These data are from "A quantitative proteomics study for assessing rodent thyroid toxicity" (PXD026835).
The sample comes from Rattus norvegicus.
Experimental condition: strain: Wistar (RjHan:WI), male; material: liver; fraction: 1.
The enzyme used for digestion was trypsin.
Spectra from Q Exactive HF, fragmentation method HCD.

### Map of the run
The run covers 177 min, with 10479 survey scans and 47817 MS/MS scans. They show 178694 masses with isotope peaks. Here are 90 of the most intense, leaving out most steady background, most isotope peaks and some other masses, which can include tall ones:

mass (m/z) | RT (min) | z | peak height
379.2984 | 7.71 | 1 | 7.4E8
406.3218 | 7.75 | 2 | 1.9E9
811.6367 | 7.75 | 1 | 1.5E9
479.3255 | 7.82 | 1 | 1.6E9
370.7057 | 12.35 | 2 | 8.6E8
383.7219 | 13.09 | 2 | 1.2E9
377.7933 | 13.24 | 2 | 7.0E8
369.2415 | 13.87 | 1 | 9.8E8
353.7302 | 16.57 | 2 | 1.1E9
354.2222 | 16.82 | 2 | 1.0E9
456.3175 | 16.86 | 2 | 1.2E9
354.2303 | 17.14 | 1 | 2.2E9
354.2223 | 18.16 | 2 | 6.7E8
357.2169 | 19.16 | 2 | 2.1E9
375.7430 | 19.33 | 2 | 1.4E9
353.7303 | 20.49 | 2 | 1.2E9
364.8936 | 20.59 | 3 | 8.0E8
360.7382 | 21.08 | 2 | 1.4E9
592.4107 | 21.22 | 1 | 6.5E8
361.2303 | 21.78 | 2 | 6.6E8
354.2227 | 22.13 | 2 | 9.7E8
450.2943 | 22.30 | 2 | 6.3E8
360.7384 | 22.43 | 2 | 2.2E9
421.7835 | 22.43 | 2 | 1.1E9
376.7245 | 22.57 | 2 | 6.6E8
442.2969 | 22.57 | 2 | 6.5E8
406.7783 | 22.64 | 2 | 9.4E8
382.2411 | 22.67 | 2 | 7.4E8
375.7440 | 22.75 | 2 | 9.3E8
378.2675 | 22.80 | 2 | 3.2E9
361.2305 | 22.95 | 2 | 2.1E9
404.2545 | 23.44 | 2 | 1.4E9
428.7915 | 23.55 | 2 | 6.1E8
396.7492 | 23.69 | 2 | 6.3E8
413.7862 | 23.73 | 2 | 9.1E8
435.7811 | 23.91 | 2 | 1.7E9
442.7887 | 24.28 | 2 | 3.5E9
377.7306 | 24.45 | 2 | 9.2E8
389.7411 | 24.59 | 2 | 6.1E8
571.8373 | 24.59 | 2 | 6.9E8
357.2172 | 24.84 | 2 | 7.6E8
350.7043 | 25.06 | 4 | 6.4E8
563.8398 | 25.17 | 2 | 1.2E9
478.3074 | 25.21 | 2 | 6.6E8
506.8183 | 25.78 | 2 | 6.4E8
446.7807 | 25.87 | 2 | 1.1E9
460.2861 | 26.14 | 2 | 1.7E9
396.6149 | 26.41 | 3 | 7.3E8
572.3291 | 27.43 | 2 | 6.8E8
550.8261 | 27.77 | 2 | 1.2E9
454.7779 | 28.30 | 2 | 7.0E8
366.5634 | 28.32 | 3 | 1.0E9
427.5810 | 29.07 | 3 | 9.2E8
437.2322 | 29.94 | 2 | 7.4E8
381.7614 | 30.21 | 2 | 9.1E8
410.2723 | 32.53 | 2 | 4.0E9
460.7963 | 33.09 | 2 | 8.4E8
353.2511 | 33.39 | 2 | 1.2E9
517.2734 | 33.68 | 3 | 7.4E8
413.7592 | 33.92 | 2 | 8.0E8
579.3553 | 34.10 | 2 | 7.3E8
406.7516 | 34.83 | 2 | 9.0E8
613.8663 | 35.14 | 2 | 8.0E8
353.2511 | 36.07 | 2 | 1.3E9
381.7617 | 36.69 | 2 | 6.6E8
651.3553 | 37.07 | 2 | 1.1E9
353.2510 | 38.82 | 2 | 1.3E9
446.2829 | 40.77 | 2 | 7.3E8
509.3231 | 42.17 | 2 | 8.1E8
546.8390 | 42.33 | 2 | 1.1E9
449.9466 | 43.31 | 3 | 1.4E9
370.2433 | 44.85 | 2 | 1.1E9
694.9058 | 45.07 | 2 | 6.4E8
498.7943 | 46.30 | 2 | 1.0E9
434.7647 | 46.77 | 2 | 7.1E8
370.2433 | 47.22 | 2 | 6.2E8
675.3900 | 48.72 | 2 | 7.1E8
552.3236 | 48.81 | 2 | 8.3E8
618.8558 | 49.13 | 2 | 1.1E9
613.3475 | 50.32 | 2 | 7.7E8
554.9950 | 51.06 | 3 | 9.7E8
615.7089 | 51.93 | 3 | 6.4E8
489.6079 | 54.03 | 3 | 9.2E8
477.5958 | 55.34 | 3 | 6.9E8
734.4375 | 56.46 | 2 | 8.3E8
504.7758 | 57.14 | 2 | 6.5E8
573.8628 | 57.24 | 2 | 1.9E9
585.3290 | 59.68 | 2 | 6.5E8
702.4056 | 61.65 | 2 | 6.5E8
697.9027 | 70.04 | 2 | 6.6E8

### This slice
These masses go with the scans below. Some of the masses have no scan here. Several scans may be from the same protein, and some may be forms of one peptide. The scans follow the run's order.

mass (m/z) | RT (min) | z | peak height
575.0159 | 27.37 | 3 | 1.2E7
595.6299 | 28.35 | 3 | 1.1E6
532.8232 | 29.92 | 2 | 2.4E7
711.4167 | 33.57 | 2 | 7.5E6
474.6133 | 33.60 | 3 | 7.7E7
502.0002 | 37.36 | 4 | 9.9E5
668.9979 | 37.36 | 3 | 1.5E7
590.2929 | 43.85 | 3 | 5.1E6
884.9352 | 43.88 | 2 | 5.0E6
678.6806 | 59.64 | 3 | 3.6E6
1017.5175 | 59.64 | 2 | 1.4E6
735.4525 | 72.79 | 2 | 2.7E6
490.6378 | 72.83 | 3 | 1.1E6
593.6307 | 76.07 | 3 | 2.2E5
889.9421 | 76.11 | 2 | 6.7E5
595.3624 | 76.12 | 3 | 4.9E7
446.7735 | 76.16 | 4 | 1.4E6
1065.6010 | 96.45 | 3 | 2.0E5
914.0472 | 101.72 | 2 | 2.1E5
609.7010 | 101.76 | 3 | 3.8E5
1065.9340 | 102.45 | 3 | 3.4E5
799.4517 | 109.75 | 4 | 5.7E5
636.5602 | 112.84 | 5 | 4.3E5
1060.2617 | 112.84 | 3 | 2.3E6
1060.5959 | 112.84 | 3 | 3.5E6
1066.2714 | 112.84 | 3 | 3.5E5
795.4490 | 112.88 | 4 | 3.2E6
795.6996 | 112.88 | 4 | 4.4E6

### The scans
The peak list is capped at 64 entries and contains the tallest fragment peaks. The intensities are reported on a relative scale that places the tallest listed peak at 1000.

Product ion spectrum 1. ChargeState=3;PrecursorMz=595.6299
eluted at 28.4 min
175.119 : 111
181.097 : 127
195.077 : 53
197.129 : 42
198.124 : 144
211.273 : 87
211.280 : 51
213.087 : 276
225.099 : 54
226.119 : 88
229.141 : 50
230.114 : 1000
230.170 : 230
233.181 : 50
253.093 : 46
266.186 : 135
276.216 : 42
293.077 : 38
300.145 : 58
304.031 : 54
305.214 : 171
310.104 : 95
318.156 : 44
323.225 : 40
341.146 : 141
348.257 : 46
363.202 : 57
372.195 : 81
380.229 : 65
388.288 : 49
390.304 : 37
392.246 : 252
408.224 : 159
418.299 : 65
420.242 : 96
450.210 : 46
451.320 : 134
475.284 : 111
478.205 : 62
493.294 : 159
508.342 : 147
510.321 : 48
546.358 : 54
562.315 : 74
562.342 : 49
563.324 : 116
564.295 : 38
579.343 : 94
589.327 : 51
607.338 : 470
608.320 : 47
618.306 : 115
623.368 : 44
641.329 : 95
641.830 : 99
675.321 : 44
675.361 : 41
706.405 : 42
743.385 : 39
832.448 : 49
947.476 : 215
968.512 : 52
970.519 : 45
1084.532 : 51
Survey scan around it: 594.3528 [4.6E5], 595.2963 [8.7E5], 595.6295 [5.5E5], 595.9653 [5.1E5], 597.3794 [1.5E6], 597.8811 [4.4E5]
Fragment matches:
198.124  int(PQ-CO)
213.087  y2-NH3
225.099  int(DH-CO)
226.119  int(PQ)
230.114  y2
253.093  int(DH)
305.214  cleaved tag
341.146  int(PQD)
392.246  b1
475.284  b2-H2O
478.205  int(PQDH)
493.294  b2
579.343  a3
589.327  b3-H2O
607.338  b3
832.448  b5
947.476  b6
1084.532  b7
Top candidate: (tmtpro)-STNPQDHPM(ox)INPN [0.90]

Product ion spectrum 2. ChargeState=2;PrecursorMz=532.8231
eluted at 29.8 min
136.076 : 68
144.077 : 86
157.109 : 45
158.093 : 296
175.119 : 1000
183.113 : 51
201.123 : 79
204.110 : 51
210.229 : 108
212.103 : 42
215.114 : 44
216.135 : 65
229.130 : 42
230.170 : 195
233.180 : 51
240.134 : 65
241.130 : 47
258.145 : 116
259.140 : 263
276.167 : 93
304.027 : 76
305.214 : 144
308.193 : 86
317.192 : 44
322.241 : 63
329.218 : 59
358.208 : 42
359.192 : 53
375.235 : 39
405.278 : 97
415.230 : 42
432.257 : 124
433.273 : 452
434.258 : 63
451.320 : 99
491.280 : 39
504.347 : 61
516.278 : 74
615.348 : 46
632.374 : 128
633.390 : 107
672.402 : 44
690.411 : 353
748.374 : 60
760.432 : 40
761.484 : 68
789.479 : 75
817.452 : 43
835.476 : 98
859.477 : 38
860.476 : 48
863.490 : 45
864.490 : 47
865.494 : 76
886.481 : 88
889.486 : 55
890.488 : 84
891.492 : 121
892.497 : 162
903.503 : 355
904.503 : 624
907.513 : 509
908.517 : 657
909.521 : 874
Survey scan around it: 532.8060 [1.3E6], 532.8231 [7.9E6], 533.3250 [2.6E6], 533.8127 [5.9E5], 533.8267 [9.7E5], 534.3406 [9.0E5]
Fragment matches:
157.109  y1-H2O
158.093  y1-NH3
175.119  y1
240.134  int(VTG-H2O)
258.145  int(VTG)
259.140  y2-NH3
276.167  y2
305.214  cleaved tag
358.208  y3-NH3
359.192  int(TGVT)
375.235  y3
405.278  a1
415.230  y4-NH3
432.257  y4
433.273  b1
504.347  a2
516.278  y5-NH3
615.348  y6-NH3
632.374  y6
633.390  b3
672.402  b4-H2O
690.411  b4
761.484  a5
789.479  b5
Top candidate: (tmtpro)-QVTGVTR [0.98]

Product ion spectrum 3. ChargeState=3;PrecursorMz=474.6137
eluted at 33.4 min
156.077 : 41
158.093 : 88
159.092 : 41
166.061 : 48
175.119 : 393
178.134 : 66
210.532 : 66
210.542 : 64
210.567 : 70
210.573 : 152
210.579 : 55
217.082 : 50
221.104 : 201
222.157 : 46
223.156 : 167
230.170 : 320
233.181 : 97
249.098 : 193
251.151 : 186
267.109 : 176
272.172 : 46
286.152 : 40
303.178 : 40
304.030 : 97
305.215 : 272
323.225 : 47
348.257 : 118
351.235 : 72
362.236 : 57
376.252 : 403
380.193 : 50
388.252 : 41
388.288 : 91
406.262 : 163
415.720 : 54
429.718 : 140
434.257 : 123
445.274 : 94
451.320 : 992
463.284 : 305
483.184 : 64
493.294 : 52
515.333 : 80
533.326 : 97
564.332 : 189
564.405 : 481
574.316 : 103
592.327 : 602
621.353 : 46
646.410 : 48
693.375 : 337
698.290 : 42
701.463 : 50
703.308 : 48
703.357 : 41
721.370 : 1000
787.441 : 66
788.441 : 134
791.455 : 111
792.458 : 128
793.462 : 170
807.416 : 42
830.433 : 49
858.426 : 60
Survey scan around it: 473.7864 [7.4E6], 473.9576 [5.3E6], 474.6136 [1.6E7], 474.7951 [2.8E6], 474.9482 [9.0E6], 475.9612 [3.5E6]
Fragment matches:
217.082  int(SE)
223.156  int(HL-CO)
249.098  int(EH-H2O)
251.151  int(HL)
267.109  int(EH)
305.215  cleaved tag
348.257  a1
351.235  y3(2+)
376.252  b1
380.193  int(EHL)
429.718  b5(2+)
445.274  b2-H2O
451.320  y1
463.284  b2
483.184  int(SEEH)
564.332  a3
564.405  y2
574.316  b3-H2O
592.327  b3
693.375  a4
701.463  y3
703.357  b4-H2O
721.370  b4
830.433  a5
858.426  b5
Top candidate: (tmtpro)-ASEEHLK(tmtpro) [0.99]

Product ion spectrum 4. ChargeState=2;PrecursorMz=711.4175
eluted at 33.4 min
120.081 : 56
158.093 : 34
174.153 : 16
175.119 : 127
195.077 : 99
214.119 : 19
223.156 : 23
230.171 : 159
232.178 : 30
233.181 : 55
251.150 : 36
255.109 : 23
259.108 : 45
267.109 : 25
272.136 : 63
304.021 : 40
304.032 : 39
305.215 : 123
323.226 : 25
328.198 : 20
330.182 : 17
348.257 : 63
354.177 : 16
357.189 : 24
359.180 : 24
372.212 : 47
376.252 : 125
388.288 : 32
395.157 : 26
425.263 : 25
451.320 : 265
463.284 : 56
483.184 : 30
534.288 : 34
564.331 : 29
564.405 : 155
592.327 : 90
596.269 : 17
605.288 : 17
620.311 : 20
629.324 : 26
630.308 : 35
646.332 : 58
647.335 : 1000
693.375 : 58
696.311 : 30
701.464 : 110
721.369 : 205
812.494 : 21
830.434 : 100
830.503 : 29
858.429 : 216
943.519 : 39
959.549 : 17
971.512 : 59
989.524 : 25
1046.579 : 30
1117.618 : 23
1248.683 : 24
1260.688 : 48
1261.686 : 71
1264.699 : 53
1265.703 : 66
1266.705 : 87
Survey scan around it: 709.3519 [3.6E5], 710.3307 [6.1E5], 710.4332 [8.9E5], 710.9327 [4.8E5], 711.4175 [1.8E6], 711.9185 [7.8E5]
The same neutral mass as scan 3, at another charge and at about the same time. Shared peaks include scan 3's b1, b2, b3, b4, b5, y1, y2 and y3.
Fragment matches:
305.215  cleaved tag
348.257  a1
376.252  b1
451.320  y1
463.284  b2
483.184  int(SEEH)
564.331  a3
564.405  y2
592.327  b3
693.375  a4
701.464  y3
721.369  b4
812.494  y4-H2O
830.434  a5
830.503  y4
858.429  b5
943.519  a6
959.549  y5
971.512  b6
1046.579  y6
Top candidate: (tmtpro)-ASEEHLK(tmtpro) [0.99]

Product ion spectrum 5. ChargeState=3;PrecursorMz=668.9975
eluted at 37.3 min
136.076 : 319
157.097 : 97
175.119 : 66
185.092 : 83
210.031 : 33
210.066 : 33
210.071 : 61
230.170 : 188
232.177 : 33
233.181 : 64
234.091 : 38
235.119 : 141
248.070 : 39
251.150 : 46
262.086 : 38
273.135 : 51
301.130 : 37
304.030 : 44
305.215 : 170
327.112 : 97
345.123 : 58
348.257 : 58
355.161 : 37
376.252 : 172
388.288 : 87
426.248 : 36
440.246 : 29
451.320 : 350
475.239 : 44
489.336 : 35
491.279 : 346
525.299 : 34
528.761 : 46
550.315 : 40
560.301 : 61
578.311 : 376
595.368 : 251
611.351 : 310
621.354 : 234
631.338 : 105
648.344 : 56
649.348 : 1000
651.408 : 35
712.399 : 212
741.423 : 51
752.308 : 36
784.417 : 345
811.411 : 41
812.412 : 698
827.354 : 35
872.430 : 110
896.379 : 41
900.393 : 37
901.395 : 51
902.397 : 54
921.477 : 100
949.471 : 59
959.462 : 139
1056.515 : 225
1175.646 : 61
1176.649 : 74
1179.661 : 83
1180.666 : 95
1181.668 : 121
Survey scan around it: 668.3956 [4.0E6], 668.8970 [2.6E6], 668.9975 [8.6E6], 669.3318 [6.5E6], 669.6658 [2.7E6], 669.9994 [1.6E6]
Fragment matches:
136.076  Y immonium
157.097  int(PS-CO)
185.092  int(PS)
234.091  int(C(cam)T-CO)
235.119  int(HP)
248.070  int(SC(cam))
262.086  int(C(cam)T)
273.135  int(YH-CO)
301.130  int(YH)
305.215  cleaved tag
327.112  int(PSC(cam)-H2O)
345.123  int(PSC(cam))
348.257  a1
376.252  b1
451.320  y1
475.239  b6(2+)
491.279  b2
528.761  y6(2+)
550.315  a3
560.301  b3-H2O
578.311  b3
611.351  y2
621.354  a4
631.338  b4-H2O
649.348  b4
712.399  y3
784.417  a5
812.412  b5
872.430  y4
921.477  a6
949.471  b6
959.462  y5
1056.515  y6
Top candidate: (tmtpro)-ADSAYHPSC(cam)TC(cam)K(tmtpro) [0.99]

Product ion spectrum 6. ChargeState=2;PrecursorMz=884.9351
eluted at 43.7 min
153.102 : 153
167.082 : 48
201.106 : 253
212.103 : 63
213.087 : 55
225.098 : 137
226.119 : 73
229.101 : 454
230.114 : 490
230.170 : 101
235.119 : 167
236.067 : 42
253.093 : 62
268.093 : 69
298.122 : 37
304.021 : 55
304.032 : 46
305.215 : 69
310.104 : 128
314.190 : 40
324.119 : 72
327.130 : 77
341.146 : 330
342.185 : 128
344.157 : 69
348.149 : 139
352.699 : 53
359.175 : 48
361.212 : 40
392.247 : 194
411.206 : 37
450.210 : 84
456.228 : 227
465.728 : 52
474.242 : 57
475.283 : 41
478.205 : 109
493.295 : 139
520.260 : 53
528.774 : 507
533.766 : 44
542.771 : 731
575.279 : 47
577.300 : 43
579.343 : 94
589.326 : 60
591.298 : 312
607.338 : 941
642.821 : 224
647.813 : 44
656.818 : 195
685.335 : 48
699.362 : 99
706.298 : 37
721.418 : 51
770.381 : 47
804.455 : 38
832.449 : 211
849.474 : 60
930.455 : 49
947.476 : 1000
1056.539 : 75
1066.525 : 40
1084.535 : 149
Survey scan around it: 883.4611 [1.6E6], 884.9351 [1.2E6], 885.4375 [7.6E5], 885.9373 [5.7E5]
Compared with scan 1, this peptide measures about 16.01 Da lighter. Shared peaks include that scan's b1, b2, b3, b5, b6, b7 and y2.
Fragment matches:
201.106  int(PM-CO)
212.103  y2-H2O
213.087  y2-NH3
225.098  int(DH-CO)
226.119  int(PQ)
229.101  int(PM)
230.114  y2
235.119  int(HP)
253.093  int(DH)
305.215  cleaved tag
327.130  y3-NH3
341.146  int(PQD)
342.185  int(PMI)
344.157  y3
359.175  int(MIN)
392.247  b1
456.228  int(PMIN)
475.283  b2-H2O
478.205  int(PQDH)
493.295  b2
533.766  b7-H2O(2+)
542.771  b7(2+)
579.343  a3
589.326  b3-H2O
591.298  b8(2+)
607.338  b3
647.813  b9-H2O(2+)
656.818  b9(2+)
685.335  y6
706.298  int(PQDHPM)
770.381  b11(2+)
804.455  a5
832.449  b5
930.455  b6-NH3
947.476  b6
1056.539  a7
1066.525  b7-H2O
1084.535  b7
Top candidate: (tmtpro)-STNPQDHPMINPN [0.99]

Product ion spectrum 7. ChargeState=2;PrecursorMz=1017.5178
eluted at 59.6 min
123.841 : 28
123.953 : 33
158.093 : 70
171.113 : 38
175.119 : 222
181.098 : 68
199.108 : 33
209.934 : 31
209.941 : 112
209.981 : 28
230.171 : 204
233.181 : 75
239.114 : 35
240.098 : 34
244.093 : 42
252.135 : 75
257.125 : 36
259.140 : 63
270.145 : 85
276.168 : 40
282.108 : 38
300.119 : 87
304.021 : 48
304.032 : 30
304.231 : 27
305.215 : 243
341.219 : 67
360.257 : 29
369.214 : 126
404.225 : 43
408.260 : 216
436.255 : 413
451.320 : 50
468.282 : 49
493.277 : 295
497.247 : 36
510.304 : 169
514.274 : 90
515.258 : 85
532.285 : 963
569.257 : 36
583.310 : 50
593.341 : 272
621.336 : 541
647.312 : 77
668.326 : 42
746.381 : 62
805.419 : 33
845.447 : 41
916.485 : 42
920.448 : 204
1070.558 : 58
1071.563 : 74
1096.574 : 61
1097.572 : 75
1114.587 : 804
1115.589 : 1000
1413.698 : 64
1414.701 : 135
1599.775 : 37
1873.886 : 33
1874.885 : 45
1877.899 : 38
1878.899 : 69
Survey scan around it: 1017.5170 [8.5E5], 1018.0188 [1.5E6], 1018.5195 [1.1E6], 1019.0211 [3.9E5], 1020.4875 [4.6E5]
Fragment matches:
158.093  y1-NH3
171.113  int(AV)
175.119  y1
181.098  int(PT-H2O)
199.108  int(PT)
244.093  int(DQ)
252.135  int(PTA-H2O)
257.125  int(QQ)
259.140  y2-NH3
270.145  int(PTA)
276.168  y2
282.108  int(PSD-H2O)
300.119  int(PSD)
305.215  cleaved tag
369.214  int(PTAV)
404.225  y3
408.260  a1
436.255  b1
468.282  int(PTAVV)
493.277  b2
514.274  y4-H2O
515.258  y4-NH3
532.285  y4
569.257  int(PSDPTA)
583.310  int(PTAVVD)
593.341  a3
621.336  b3
647.312  y5
746.381  y6
805.419  b5
845.447  y7
916.485  y8
920.448  b6
1096.574  y10-H2O
1097.572  y10-H2O isotope
1114.587  y10
1115.589  y10 isotope
1413.698  y13
Top candidate: (tmtpro)-MGQPSDPTAVVDQQTR [0.99]

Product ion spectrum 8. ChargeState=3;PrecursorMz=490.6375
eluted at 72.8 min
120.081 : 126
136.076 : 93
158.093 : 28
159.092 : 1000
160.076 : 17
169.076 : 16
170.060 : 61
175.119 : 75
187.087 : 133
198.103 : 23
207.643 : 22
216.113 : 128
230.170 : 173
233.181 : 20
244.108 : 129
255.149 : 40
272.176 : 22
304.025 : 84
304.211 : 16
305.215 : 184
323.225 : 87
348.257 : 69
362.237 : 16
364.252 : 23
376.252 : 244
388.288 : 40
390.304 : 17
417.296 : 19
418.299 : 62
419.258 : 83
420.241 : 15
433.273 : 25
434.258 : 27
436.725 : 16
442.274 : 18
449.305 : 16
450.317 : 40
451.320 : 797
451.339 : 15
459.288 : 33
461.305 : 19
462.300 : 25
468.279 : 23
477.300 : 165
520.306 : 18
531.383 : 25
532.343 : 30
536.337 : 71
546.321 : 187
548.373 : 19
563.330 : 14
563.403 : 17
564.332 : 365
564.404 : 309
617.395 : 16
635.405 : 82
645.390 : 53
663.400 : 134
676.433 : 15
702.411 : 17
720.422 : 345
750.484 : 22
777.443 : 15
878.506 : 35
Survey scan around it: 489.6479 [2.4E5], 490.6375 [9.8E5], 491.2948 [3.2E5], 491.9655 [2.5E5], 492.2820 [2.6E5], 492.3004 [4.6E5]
Fragment matches:
159.092  W immonium
216.113  int(GW-CO)
244.108  int(GW)
305.215  cleaved tag
348.257  a1
376.252  b1
449.305  a2
451.320  y1
459.288  b2-H2O
477.300  b2
536.337  a3
546.321  b3-H2O
564.332  b3
564.404  y2
635.405  a4
645.390  b4-H2O
663.400  b4
702.411  b5-H2O
720.422  b5
750.484  y3
Top candidate: (tmtpro)-ATSVGWLK(tmtpro) [0.99]

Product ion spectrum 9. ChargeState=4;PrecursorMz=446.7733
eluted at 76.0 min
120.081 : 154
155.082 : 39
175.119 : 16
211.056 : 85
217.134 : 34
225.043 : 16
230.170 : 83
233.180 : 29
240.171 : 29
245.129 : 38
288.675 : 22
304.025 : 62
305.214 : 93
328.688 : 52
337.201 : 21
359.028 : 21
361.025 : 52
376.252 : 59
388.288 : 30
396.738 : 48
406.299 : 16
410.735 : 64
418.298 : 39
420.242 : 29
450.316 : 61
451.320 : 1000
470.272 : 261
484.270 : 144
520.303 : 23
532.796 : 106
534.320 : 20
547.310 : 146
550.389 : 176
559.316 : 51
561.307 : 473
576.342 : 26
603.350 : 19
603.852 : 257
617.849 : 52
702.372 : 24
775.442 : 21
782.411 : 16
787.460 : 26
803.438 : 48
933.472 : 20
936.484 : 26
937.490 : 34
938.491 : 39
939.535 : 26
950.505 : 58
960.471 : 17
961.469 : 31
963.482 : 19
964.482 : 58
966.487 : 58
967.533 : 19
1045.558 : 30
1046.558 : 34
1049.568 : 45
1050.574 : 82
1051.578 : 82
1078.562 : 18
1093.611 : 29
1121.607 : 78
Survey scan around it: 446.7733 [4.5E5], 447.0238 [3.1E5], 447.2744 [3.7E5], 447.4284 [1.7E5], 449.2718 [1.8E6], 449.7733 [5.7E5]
Fragment matches:
120.081  F immonium
155.082  int(PG)
217.134  int(PF-CO)
245.129  int(PF)
288.675  b2(2+)
305.214  cleaved tag
328.688  b3-NH3(2+)
337.201  b3(2+)
410.735  b4(2+)
420.242  b1
451.320  y1
484.270  b5(2+)
532.796  b6(2+)
550.389  y2
559.316  b2-NH3
561.307  b7(2+)
576.342  b2
617.849  b8(2+)
803.438  b4-NH3
939.535  a5
950.505  b5-NH3
967.533  b5
1093.611  a7
1121.607  b7
Top candidate: (tmtpro)-DRPFFPGLVK(tmtpro) [0.99]

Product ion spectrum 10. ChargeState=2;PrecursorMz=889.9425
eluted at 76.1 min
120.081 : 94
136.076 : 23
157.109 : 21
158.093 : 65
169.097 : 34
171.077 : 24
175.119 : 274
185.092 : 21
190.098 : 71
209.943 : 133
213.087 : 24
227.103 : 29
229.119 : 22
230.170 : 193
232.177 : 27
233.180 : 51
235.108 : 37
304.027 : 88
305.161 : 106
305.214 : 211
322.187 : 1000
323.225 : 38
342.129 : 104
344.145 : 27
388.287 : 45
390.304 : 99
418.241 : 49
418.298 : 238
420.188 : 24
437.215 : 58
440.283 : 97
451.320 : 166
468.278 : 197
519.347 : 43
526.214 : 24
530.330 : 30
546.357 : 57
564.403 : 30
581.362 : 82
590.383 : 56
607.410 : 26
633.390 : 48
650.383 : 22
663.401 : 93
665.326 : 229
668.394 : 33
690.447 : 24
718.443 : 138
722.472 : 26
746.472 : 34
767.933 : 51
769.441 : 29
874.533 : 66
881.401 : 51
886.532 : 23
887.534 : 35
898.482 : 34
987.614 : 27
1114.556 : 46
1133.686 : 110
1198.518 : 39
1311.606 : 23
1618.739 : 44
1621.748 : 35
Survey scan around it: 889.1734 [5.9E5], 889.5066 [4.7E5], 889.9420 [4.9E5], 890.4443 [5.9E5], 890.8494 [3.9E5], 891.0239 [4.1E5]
Fragment matches:
120.081  F immonium
136.076  Y immonium
157.109  y1-H2O
158.093  y1-NH3
175.119  y1
229.119  int(VE)
305.161  y2-NH3
305.214  cleaved tag
322.187  y2
344.145  int(DVE)
420.188  y3-NH3
437.215  y3
440.283  a1
468.278  b1
581.362  b2
650.383  b3-H2O
665.326  y5
668.394  b3
769.441  b4
881.401  y7
898.482  b5
1114.556  b7
1198.518  y10
1311.606  y11
Top candidate: (tmtpro)-YLSTETDVEDFR [0.99]

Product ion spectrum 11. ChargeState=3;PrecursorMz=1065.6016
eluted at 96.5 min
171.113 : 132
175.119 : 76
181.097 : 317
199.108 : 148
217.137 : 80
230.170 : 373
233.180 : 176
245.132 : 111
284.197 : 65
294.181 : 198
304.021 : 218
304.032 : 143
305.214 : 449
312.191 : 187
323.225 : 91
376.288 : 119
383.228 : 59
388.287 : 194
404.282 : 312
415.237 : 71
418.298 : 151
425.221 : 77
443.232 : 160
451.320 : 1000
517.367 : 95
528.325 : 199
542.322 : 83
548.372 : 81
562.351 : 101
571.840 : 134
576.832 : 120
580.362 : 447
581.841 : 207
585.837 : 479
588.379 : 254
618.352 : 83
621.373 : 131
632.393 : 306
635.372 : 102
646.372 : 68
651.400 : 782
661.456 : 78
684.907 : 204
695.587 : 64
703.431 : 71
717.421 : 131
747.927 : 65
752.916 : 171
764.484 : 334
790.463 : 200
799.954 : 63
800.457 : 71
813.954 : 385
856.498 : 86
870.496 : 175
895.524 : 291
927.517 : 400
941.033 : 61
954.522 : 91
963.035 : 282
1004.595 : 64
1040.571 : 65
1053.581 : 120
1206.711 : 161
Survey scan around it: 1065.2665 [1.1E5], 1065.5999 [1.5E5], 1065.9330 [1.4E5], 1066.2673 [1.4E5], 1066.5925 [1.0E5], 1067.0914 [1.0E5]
Fragment matches:
294.181  int(PTI-H2O)
305.214  cleaved tag
312.191  int(PTI)
376.288  a1
383.228  int(PSVV)
404.282  b1
443.232  int(PTIM)
451.320  y1
517.367  b2
562.351  y2-H2O
580.362  y2
632.393  b3
651.400  y3
703.431  b4
764.484  y4
790.463  b5
895.524  y5
1206.711  y8
Top candidate: (tmtpro)-VIDASIM(ox)PSVVSGNLNAPTIMIAEK(tmtpro) [0.90]

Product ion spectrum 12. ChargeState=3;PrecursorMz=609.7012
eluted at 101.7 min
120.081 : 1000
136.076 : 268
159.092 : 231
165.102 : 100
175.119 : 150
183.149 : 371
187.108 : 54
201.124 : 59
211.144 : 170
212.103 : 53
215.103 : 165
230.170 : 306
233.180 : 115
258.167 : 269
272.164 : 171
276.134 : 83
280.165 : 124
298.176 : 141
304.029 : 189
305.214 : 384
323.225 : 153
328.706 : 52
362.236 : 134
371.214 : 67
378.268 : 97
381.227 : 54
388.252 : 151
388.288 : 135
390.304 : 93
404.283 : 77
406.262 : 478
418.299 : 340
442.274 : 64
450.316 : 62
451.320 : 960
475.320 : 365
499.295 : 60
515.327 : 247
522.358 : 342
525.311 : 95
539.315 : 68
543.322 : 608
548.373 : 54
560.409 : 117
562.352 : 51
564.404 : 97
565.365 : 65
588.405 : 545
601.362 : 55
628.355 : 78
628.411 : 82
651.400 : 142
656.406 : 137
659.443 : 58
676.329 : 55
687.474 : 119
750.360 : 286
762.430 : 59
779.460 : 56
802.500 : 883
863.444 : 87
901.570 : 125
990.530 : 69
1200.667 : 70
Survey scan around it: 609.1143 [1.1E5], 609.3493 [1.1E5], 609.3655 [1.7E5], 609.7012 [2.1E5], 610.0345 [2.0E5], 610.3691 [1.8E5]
Fragment matches:
120.081  F immonium
187.108  int(VD-CO)
215.103  int(VD)
276.134  int(FQ)
305.214  cleaved tag
381.227  y4-H2O(2+)
390.304  a1
418.299  b1
451.320  y1
475.320  b2
522.358  y2
560.409  a3
588.405  b3
651.400  y3
687.474  b4
762.430  y4-NH3
779.460  y4
802.500  b5
901.570  b6
Top candidate: (tmtpro)-LGIVDVFQEAK(tmtpro) [0.99]

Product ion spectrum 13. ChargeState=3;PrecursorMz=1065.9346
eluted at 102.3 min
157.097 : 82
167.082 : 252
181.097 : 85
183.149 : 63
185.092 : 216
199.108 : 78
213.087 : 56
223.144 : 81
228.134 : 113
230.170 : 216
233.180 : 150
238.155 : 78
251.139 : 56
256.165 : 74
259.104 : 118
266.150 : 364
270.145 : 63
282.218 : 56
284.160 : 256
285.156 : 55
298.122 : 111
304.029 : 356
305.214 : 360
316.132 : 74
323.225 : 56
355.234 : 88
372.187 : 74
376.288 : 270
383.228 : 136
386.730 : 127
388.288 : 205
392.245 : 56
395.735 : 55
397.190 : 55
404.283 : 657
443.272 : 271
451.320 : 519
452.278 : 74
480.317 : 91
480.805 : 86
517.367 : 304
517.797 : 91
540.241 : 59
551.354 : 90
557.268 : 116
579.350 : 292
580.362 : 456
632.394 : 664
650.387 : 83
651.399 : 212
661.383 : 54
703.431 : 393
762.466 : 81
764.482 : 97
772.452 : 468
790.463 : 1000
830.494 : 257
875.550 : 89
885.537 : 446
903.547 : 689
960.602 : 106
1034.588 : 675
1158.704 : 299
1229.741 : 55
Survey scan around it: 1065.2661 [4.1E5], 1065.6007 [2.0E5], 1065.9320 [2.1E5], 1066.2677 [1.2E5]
Fragment matches:
157.097  int(PS-CO)
167.082  int(PS-H2O)
181.097  int(PT-H2O)
185.092  int(PS)
199.108  int(PT)
228.134  int(NL)
259.104  int(SGN)
266.150  int(PSV-H2O)
270.145  int(APT)
284.160  int(PSV)
285.156  int(GNL)
298.122  int(MPS-H2O)
305.214  cleaved tag
316.132  int(MPS)
372.187  int(SGNL)
376.288  a1
383.228  int(PSVV)
404.283  b1
451.320  y1
517.367  b2
580.362  y2
632.394  b3
651.399  y3
703.431  b4
762.466  a5
764.482  y4
772.452  b5-H2O
790.463  b5
875.550  a6
885.537  b6-H2O
903.547  b6
960.602  y6-CH4SO
1034.588  b7
1158.704  y8-CH4SO
1229.741  y9-CH4SO
Top candidate: (tmtpro)-VIDASIMPSVVSGNLNAPTIM(ox)IAEK(tmtpro) isolated at M+1 [0.85]

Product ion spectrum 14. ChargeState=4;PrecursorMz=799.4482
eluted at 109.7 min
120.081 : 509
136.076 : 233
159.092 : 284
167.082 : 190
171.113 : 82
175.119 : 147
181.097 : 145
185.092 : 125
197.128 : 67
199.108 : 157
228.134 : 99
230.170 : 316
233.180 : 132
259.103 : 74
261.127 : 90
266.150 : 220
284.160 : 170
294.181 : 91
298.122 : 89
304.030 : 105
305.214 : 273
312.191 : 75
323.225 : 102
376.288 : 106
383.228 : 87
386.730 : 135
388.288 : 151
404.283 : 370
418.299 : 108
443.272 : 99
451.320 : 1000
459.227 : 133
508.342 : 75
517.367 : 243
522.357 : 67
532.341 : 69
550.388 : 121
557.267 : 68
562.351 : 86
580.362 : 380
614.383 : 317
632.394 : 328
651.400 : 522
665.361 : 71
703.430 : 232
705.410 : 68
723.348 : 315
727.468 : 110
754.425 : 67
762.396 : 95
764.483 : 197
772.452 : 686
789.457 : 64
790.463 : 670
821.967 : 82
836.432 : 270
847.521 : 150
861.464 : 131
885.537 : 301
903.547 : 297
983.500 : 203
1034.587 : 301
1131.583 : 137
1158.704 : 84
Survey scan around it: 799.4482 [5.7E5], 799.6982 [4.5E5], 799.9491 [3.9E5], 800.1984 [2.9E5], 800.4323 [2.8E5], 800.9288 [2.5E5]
The same neutral mass as scan 11, in a different charge state, but 13 min later. A modification may sit on another residue here, which would move the fragments between the two sites. Recurring here: that scan's b2, b3, b4, b5, y1, y2, y3 and y4.
Fragment matches:
167.082  int(PS-H2O)
171.113  int(PT-CO)
181.097  int(PT-H2O)
185.092  int(PS)
199.108  int(PT)
228.134  int(NL)
259.103  int(SGN)
261.127  int(IM(ox))
266.150  int(PSV-H2O)
284.160  int(PSV)
294.181  int(PTI-H2O)
305.214  cleaved tag
312.191  int(PTI)
376.288  a1
383.228  int(PSVV)
404.283  b1
451.320  y1
459.227  int(PTIM(ox))
517.367  b2
562.351  y2-H2O
580.362  y2
614.383  b3-H2O
632.394  b3
651.400  y3
703.430  b4
764.483  y4
772.452  b5-H2O
790.463  b5
847.521  y5-CH4SO
885.537  b6-H2O
903.547  b6
1034.587  b7
1158.704  y8-CH4SO
Top candidate: (tmtpro)-VIDASIMPSVVSGNLNAPTIM(ox)IAEK(tmtpro) [0.90]

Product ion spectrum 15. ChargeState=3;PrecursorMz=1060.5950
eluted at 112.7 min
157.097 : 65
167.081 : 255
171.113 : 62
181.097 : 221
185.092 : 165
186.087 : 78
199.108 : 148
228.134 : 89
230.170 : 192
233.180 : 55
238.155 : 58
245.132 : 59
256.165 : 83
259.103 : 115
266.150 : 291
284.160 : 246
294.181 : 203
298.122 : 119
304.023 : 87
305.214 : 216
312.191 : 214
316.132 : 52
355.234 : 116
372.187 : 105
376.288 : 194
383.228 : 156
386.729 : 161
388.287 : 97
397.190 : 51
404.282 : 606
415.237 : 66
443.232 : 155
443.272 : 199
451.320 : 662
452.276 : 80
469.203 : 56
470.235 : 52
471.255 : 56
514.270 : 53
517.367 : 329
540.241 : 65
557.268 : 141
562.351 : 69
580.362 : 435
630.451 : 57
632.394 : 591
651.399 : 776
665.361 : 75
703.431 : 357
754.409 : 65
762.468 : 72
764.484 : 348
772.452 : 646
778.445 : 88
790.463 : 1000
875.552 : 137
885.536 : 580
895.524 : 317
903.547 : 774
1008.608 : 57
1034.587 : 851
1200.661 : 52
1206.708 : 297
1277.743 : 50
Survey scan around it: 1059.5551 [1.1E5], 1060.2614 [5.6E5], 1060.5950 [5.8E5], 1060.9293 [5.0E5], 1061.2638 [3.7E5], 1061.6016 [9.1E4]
Fragment matches:
157.097  int(PS-CO)
167.081  int(PS-H2O)
171.113  int(PT-CO)
181.097  int(PT-H2O)
185.092  int(PS)
186.087  int(NA)
199.108  int(PT)
228.134  int(NL)
245.132  int(IM)
259.103  int(SGN)
266.150  int(PSV-H2O)
284.160  int(PSV)
294.181  int(PTI-H2O)
298.122  int(MPS-H2O)
305.214  cleaved tag
312.191  int(PTI)
316.132  int(MPS)
372.187  int(SGNL)
376.288  a1
383.228  int(PSVV)
404.282  b1
443.232  int(PTIM)
451.320  y1
517.367  b2
562.351  y2-H2O
580.362  y2
632.394  b3
651.399  y3
703.431  b4
762.468  a5
764.484  y4
772.452  b5-H2O
790.463  b5
875.552  a6
885.536  b6-H2O
895.524  y5
903.547  b6
1008.608  y6
1034.587  b7
1200.661  b9-H2O
1206.708  y8
1277.743  y9
Top candidate: (tmtpro)-VIDASIMPSVVSGNLNAPTIMIAEK(tmtpro) isolated at M+1 [0.85]; or (tmtpro)-VIDASIMPSVVSGNLN(deam)APTIMIAEK(tmtpro) [0.05]; or (tmtpro)-VIDASIMPSVVSGN(deam)LNAPTIMIAEK(tmtpro) [0.05]

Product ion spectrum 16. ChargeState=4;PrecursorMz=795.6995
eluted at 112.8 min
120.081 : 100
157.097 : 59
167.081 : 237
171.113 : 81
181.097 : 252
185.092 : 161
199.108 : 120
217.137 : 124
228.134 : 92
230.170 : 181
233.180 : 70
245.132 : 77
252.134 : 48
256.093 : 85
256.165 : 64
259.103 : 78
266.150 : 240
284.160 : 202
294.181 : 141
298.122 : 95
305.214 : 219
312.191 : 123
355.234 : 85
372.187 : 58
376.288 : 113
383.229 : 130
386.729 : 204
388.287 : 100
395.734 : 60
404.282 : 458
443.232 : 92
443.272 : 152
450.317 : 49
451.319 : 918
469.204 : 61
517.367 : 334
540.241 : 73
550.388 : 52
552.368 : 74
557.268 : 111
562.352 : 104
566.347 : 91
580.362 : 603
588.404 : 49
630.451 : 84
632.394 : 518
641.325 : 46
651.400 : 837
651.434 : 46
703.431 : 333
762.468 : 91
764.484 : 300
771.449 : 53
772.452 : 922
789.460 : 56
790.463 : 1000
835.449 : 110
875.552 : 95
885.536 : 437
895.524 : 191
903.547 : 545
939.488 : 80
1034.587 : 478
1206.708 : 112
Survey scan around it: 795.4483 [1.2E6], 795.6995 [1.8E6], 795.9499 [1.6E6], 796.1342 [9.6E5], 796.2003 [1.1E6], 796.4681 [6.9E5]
Fragment matches:
157.097  int(PS-CO)
167.081  int(PS-H2O)
171.113  int(PT-CO)
181.097  int(PT-H2O)
185.092  int(PS)
199.108  int(PT)
217.137  int(IM-CO)
228.134  int(NL)
245.132  int(IM)
259.103  int(SGN)
266.150  int(PSV-H2O)
284.160  int(PSV)
294.181  int(PTI-H2O)
305.214  cleaved tag
312.191  int(PTI)
372.187  int(SGNL)
376.288  a1
383.229  int(PSVV)
404.282  b1
443.232  int(PTIM)
451.319  y1
517.367  b2
562.352  y2-H2O
580.362  y2
632.394  b3
651.400  y3
703.431  b4
762.468  a5
764.484  y4
772.452  b5-H2O
790.463  b5
875.552  a6
885.536  b6-H2O
895.524  y5
903.547  b6
1034.587  b7
1206.708  y8
Top candidate: (tmtpro)-VIDASIMPSVVSGNLNAPTIMIAEK(tmtpro) isolated at M+1 [0.98]

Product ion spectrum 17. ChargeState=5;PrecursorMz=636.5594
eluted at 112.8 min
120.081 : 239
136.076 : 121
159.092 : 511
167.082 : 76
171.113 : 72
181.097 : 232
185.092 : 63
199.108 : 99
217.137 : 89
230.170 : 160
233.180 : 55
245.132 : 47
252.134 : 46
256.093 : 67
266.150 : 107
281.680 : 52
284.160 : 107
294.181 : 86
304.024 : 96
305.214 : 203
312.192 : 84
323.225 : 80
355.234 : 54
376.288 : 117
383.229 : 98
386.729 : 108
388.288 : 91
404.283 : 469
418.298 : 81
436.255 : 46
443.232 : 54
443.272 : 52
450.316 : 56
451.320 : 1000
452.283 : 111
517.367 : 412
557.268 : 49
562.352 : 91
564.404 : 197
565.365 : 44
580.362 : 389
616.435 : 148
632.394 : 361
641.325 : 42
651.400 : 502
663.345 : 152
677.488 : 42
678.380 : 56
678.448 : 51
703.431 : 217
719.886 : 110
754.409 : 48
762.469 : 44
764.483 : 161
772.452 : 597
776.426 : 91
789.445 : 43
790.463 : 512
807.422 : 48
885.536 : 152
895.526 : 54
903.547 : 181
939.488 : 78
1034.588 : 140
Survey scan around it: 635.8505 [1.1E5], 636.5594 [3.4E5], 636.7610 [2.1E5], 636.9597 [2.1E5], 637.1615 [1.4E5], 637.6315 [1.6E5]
Relative to scan 14, this peptide measures about 16.00 Da lighter. Recurring here: that scan's b4, b5, b6, b7, y1, y2, y3 and y4.
Fragment matches:
167.082  int(PS-H2O)
171.113  int(PT-CO)
181.097  int(PT-H2O)
185.092  int(PS)
199.108  int(PT)
217.137  int(IM-CO)
245.132  int(IM)
266.150  int(PSV-H2O)
281.680  y2-H2O(2+)
284.160  int(PSV)
294.181  int(PTI-H2O)
305.214  cleaved tag
312.192  int(PTI)
376.288  a1
383.229  int(PSVV)
404.283  b1
443.232  int(PTIM)
451.320  y1
517.367  b2
562.352  y2-H2O
580.362  y2
632.394  b3
651.400  y3
703.431  b4
762.469  a5
764.483  y4
772.452  b5-H2O
790.463  b5
885.536  b6-H2O
895.526  y5
903.547  b6
1034.588  b7
Top candidate: (tmtpro)-VIDASIMPSVVSGNLNAPTIMIAEK(tmtpro) [0.99]

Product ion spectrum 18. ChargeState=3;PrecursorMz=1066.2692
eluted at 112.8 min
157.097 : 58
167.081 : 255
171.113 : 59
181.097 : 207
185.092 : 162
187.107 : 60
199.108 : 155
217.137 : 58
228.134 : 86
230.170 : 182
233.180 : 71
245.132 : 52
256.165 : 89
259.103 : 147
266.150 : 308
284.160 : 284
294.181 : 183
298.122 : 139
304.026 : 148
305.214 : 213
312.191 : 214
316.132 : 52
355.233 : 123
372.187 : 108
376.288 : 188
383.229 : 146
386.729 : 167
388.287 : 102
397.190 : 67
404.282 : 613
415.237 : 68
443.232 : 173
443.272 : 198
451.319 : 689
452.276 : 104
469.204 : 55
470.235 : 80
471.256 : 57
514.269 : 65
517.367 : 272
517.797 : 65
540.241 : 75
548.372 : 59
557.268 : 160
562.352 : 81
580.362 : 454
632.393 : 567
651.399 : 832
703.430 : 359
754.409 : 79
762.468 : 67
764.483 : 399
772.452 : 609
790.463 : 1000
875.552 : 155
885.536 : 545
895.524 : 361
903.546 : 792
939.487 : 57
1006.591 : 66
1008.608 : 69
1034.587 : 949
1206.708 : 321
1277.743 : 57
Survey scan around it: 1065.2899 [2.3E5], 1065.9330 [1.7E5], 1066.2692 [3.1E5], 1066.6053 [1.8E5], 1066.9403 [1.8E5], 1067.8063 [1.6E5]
Fragment matches:
171.113  int(PT-CO)
181.097  int(PT-H2O)
187.107  int(SV)
199.108  int(PT)
217.137  int(IM-CO)
228.134  int(NL)
245.132  int(IM)
259.103  int(SGN)
294.181  int(PTI-H2O)
305.214  cleaved tag
312.191  int(PTI)
372.187  int(SGNL)
376.288  a1
383.229  int(APTI)
404.282  b1
443.232  int(PTIM)
451.319  y1
517.367  b2
562.352  y2-H2O
580.362  y2
632.393  b3
651.399  y3
703.430  b4
762.468  a5
764.483  y4
772.452  b5-H2O
790.463  b5
875.552  a6
885.536  b6-H2O
895.524  y5
903.546  b6
1006.591  a7
1008.608  y6
1034.587  b7
1206.708  y8
1277.743  y9
Top candidate: (tmtpro)-VIDASIMP(ox)SVVSGNLNAPTIMIAEK(tmtpro) isolated at M+2 [0.70]; or (tmtpro)-VIDASIM(ox)PSVVSGNLNAPTIMIAEK(tmtpro) isolated at M+2 [0.20]

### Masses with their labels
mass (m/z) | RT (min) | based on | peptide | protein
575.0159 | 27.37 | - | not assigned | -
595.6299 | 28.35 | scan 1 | (tmtpro)-STNPQDHPM(ox)INPN | Chdh
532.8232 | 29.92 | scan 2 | (tmtpro)-QVTGVTR | Naca
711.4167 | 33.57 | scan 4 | (tmtpro)-ASEEHLK(tmtpro) | Nme2
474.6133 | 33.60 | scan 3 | (tmtpro)-ASEEHLK(tmtpro) | Nme2
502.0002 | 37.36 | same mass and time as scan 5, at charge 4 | (tmtpro)-ADSAYHPSC(cam)TC(cam)K(tmtpro) | Chdh
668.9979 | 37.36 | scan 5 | (tmtpro)-ADSAYHPSC(cam)TC(cam)K(tmtpro) | Chdh
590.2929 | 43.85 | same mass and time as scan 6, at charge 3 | (tmtpro)-STNPQDHPMINPN | Chdh
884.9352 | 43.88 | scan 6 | (tmtpro)-STNPQDHPMINPN | Chdh
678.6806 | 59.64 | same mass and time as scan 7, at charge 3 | (tmtpro)-MGQPSDPTAVVDQQTR | Chdh
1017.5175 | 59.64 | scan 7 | (tmtpro)-MGQPSDPTAVVDQQTR | Chdh
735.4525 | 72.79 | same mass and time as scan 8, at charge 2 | (tmtpro)-ATSVGWLK(tmtpro) | Chdh
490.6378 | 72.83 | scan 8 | (tmtpro)-ATSVGWLK(tmtpro) | Chdh
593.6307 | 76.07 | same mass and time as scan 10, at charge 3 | (tmtpro)-YLSTETDVEDFR | Chdh
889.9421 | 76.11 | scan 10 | (tmtpro)-YLSTETDVEDFR | Chdh
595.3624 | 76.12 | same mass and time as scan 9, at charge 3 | (tmtpro)-DRPFFPGLVK(tmtpro) | Nme2
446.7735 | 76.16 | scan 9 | (tmtpro)-DRPFFPGLVK(tmtpro) | Nme2
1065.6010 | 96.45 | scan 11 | (tmtpro)-VIDASIM(ox)PSVVSGNLNAPTIMIAEK(tmtpro) | Chdh
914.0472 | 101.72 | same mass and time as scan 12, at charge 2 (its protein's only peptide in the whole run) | (tmtpro)-LGIVDVFQEAK(tmtpro) | Serpinb9 (rests on one peptide)
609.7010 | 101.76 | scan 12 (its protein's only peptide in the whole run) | (tmtpro)-LGIVDVFQEAK(tmtpro) | Serpinb9 (rests on one peptide)
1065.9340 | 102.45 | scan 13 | (tmtpro)-VIDASIMPSVVSGNLNAPTIM(ox)IAEK(tmtpro) isolated at M+1 | Chdh
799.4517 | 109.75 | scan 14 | (tmtpro)-VIDASIMPSVVSGNLNAPTIM(ox)IAEK(tmtpro) | Chdh
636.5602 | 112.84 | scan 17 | (tmtpro)-VIDASIMPSVVSGNLNAPTIMIAEK(tmtpro) | Chdh
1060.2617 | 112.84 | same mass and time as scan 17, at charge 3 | (tmtpro)-VIDASIMPSVVSGNLNAPTIMIAEK(tmtpro) | Chdh
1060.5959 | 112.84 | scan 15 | (tmtpro)-VIDASIMPSVVSGNLNAPTIMIAEK(tmtpro) isolated at M+1 | Chdh
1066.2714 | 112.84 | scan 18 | (tmtpro)-VIDASIMP(ox)SVVSGNLNAPTIMIAEK(tmtpro) isolated at M+2 (site uncertain) | Chdh
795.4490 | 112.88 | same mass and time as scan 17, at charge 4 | (tmtpro)-VIDASIMPSVVSGNLNAPTIMIAEK(tmtpro) | Chdh
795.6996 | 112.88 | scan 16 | (tmtpro)-VIDASIMPSVVSGNLNAPTIMIAEK(tmtpro) isolated at M+1 | Chdh

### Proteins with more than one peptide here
- Scans 1, 5, 6, 7, 8, 10, 11, 13, 14, 15, 16, 17 and 18: 6 peptides of Choline dehydrogenase, mitochondrial (Chdh, Q6UPE0). These scans cover residues 434-441, 444-468, 511-538 and 547-571 of its 599 residues.
- Scans 3, 4 and 9: 2 peptides of Nucleoside diphosphate kinase B (Nme2, P19804). These scans cover residues 43-49 and 57-66 of its 152 residues.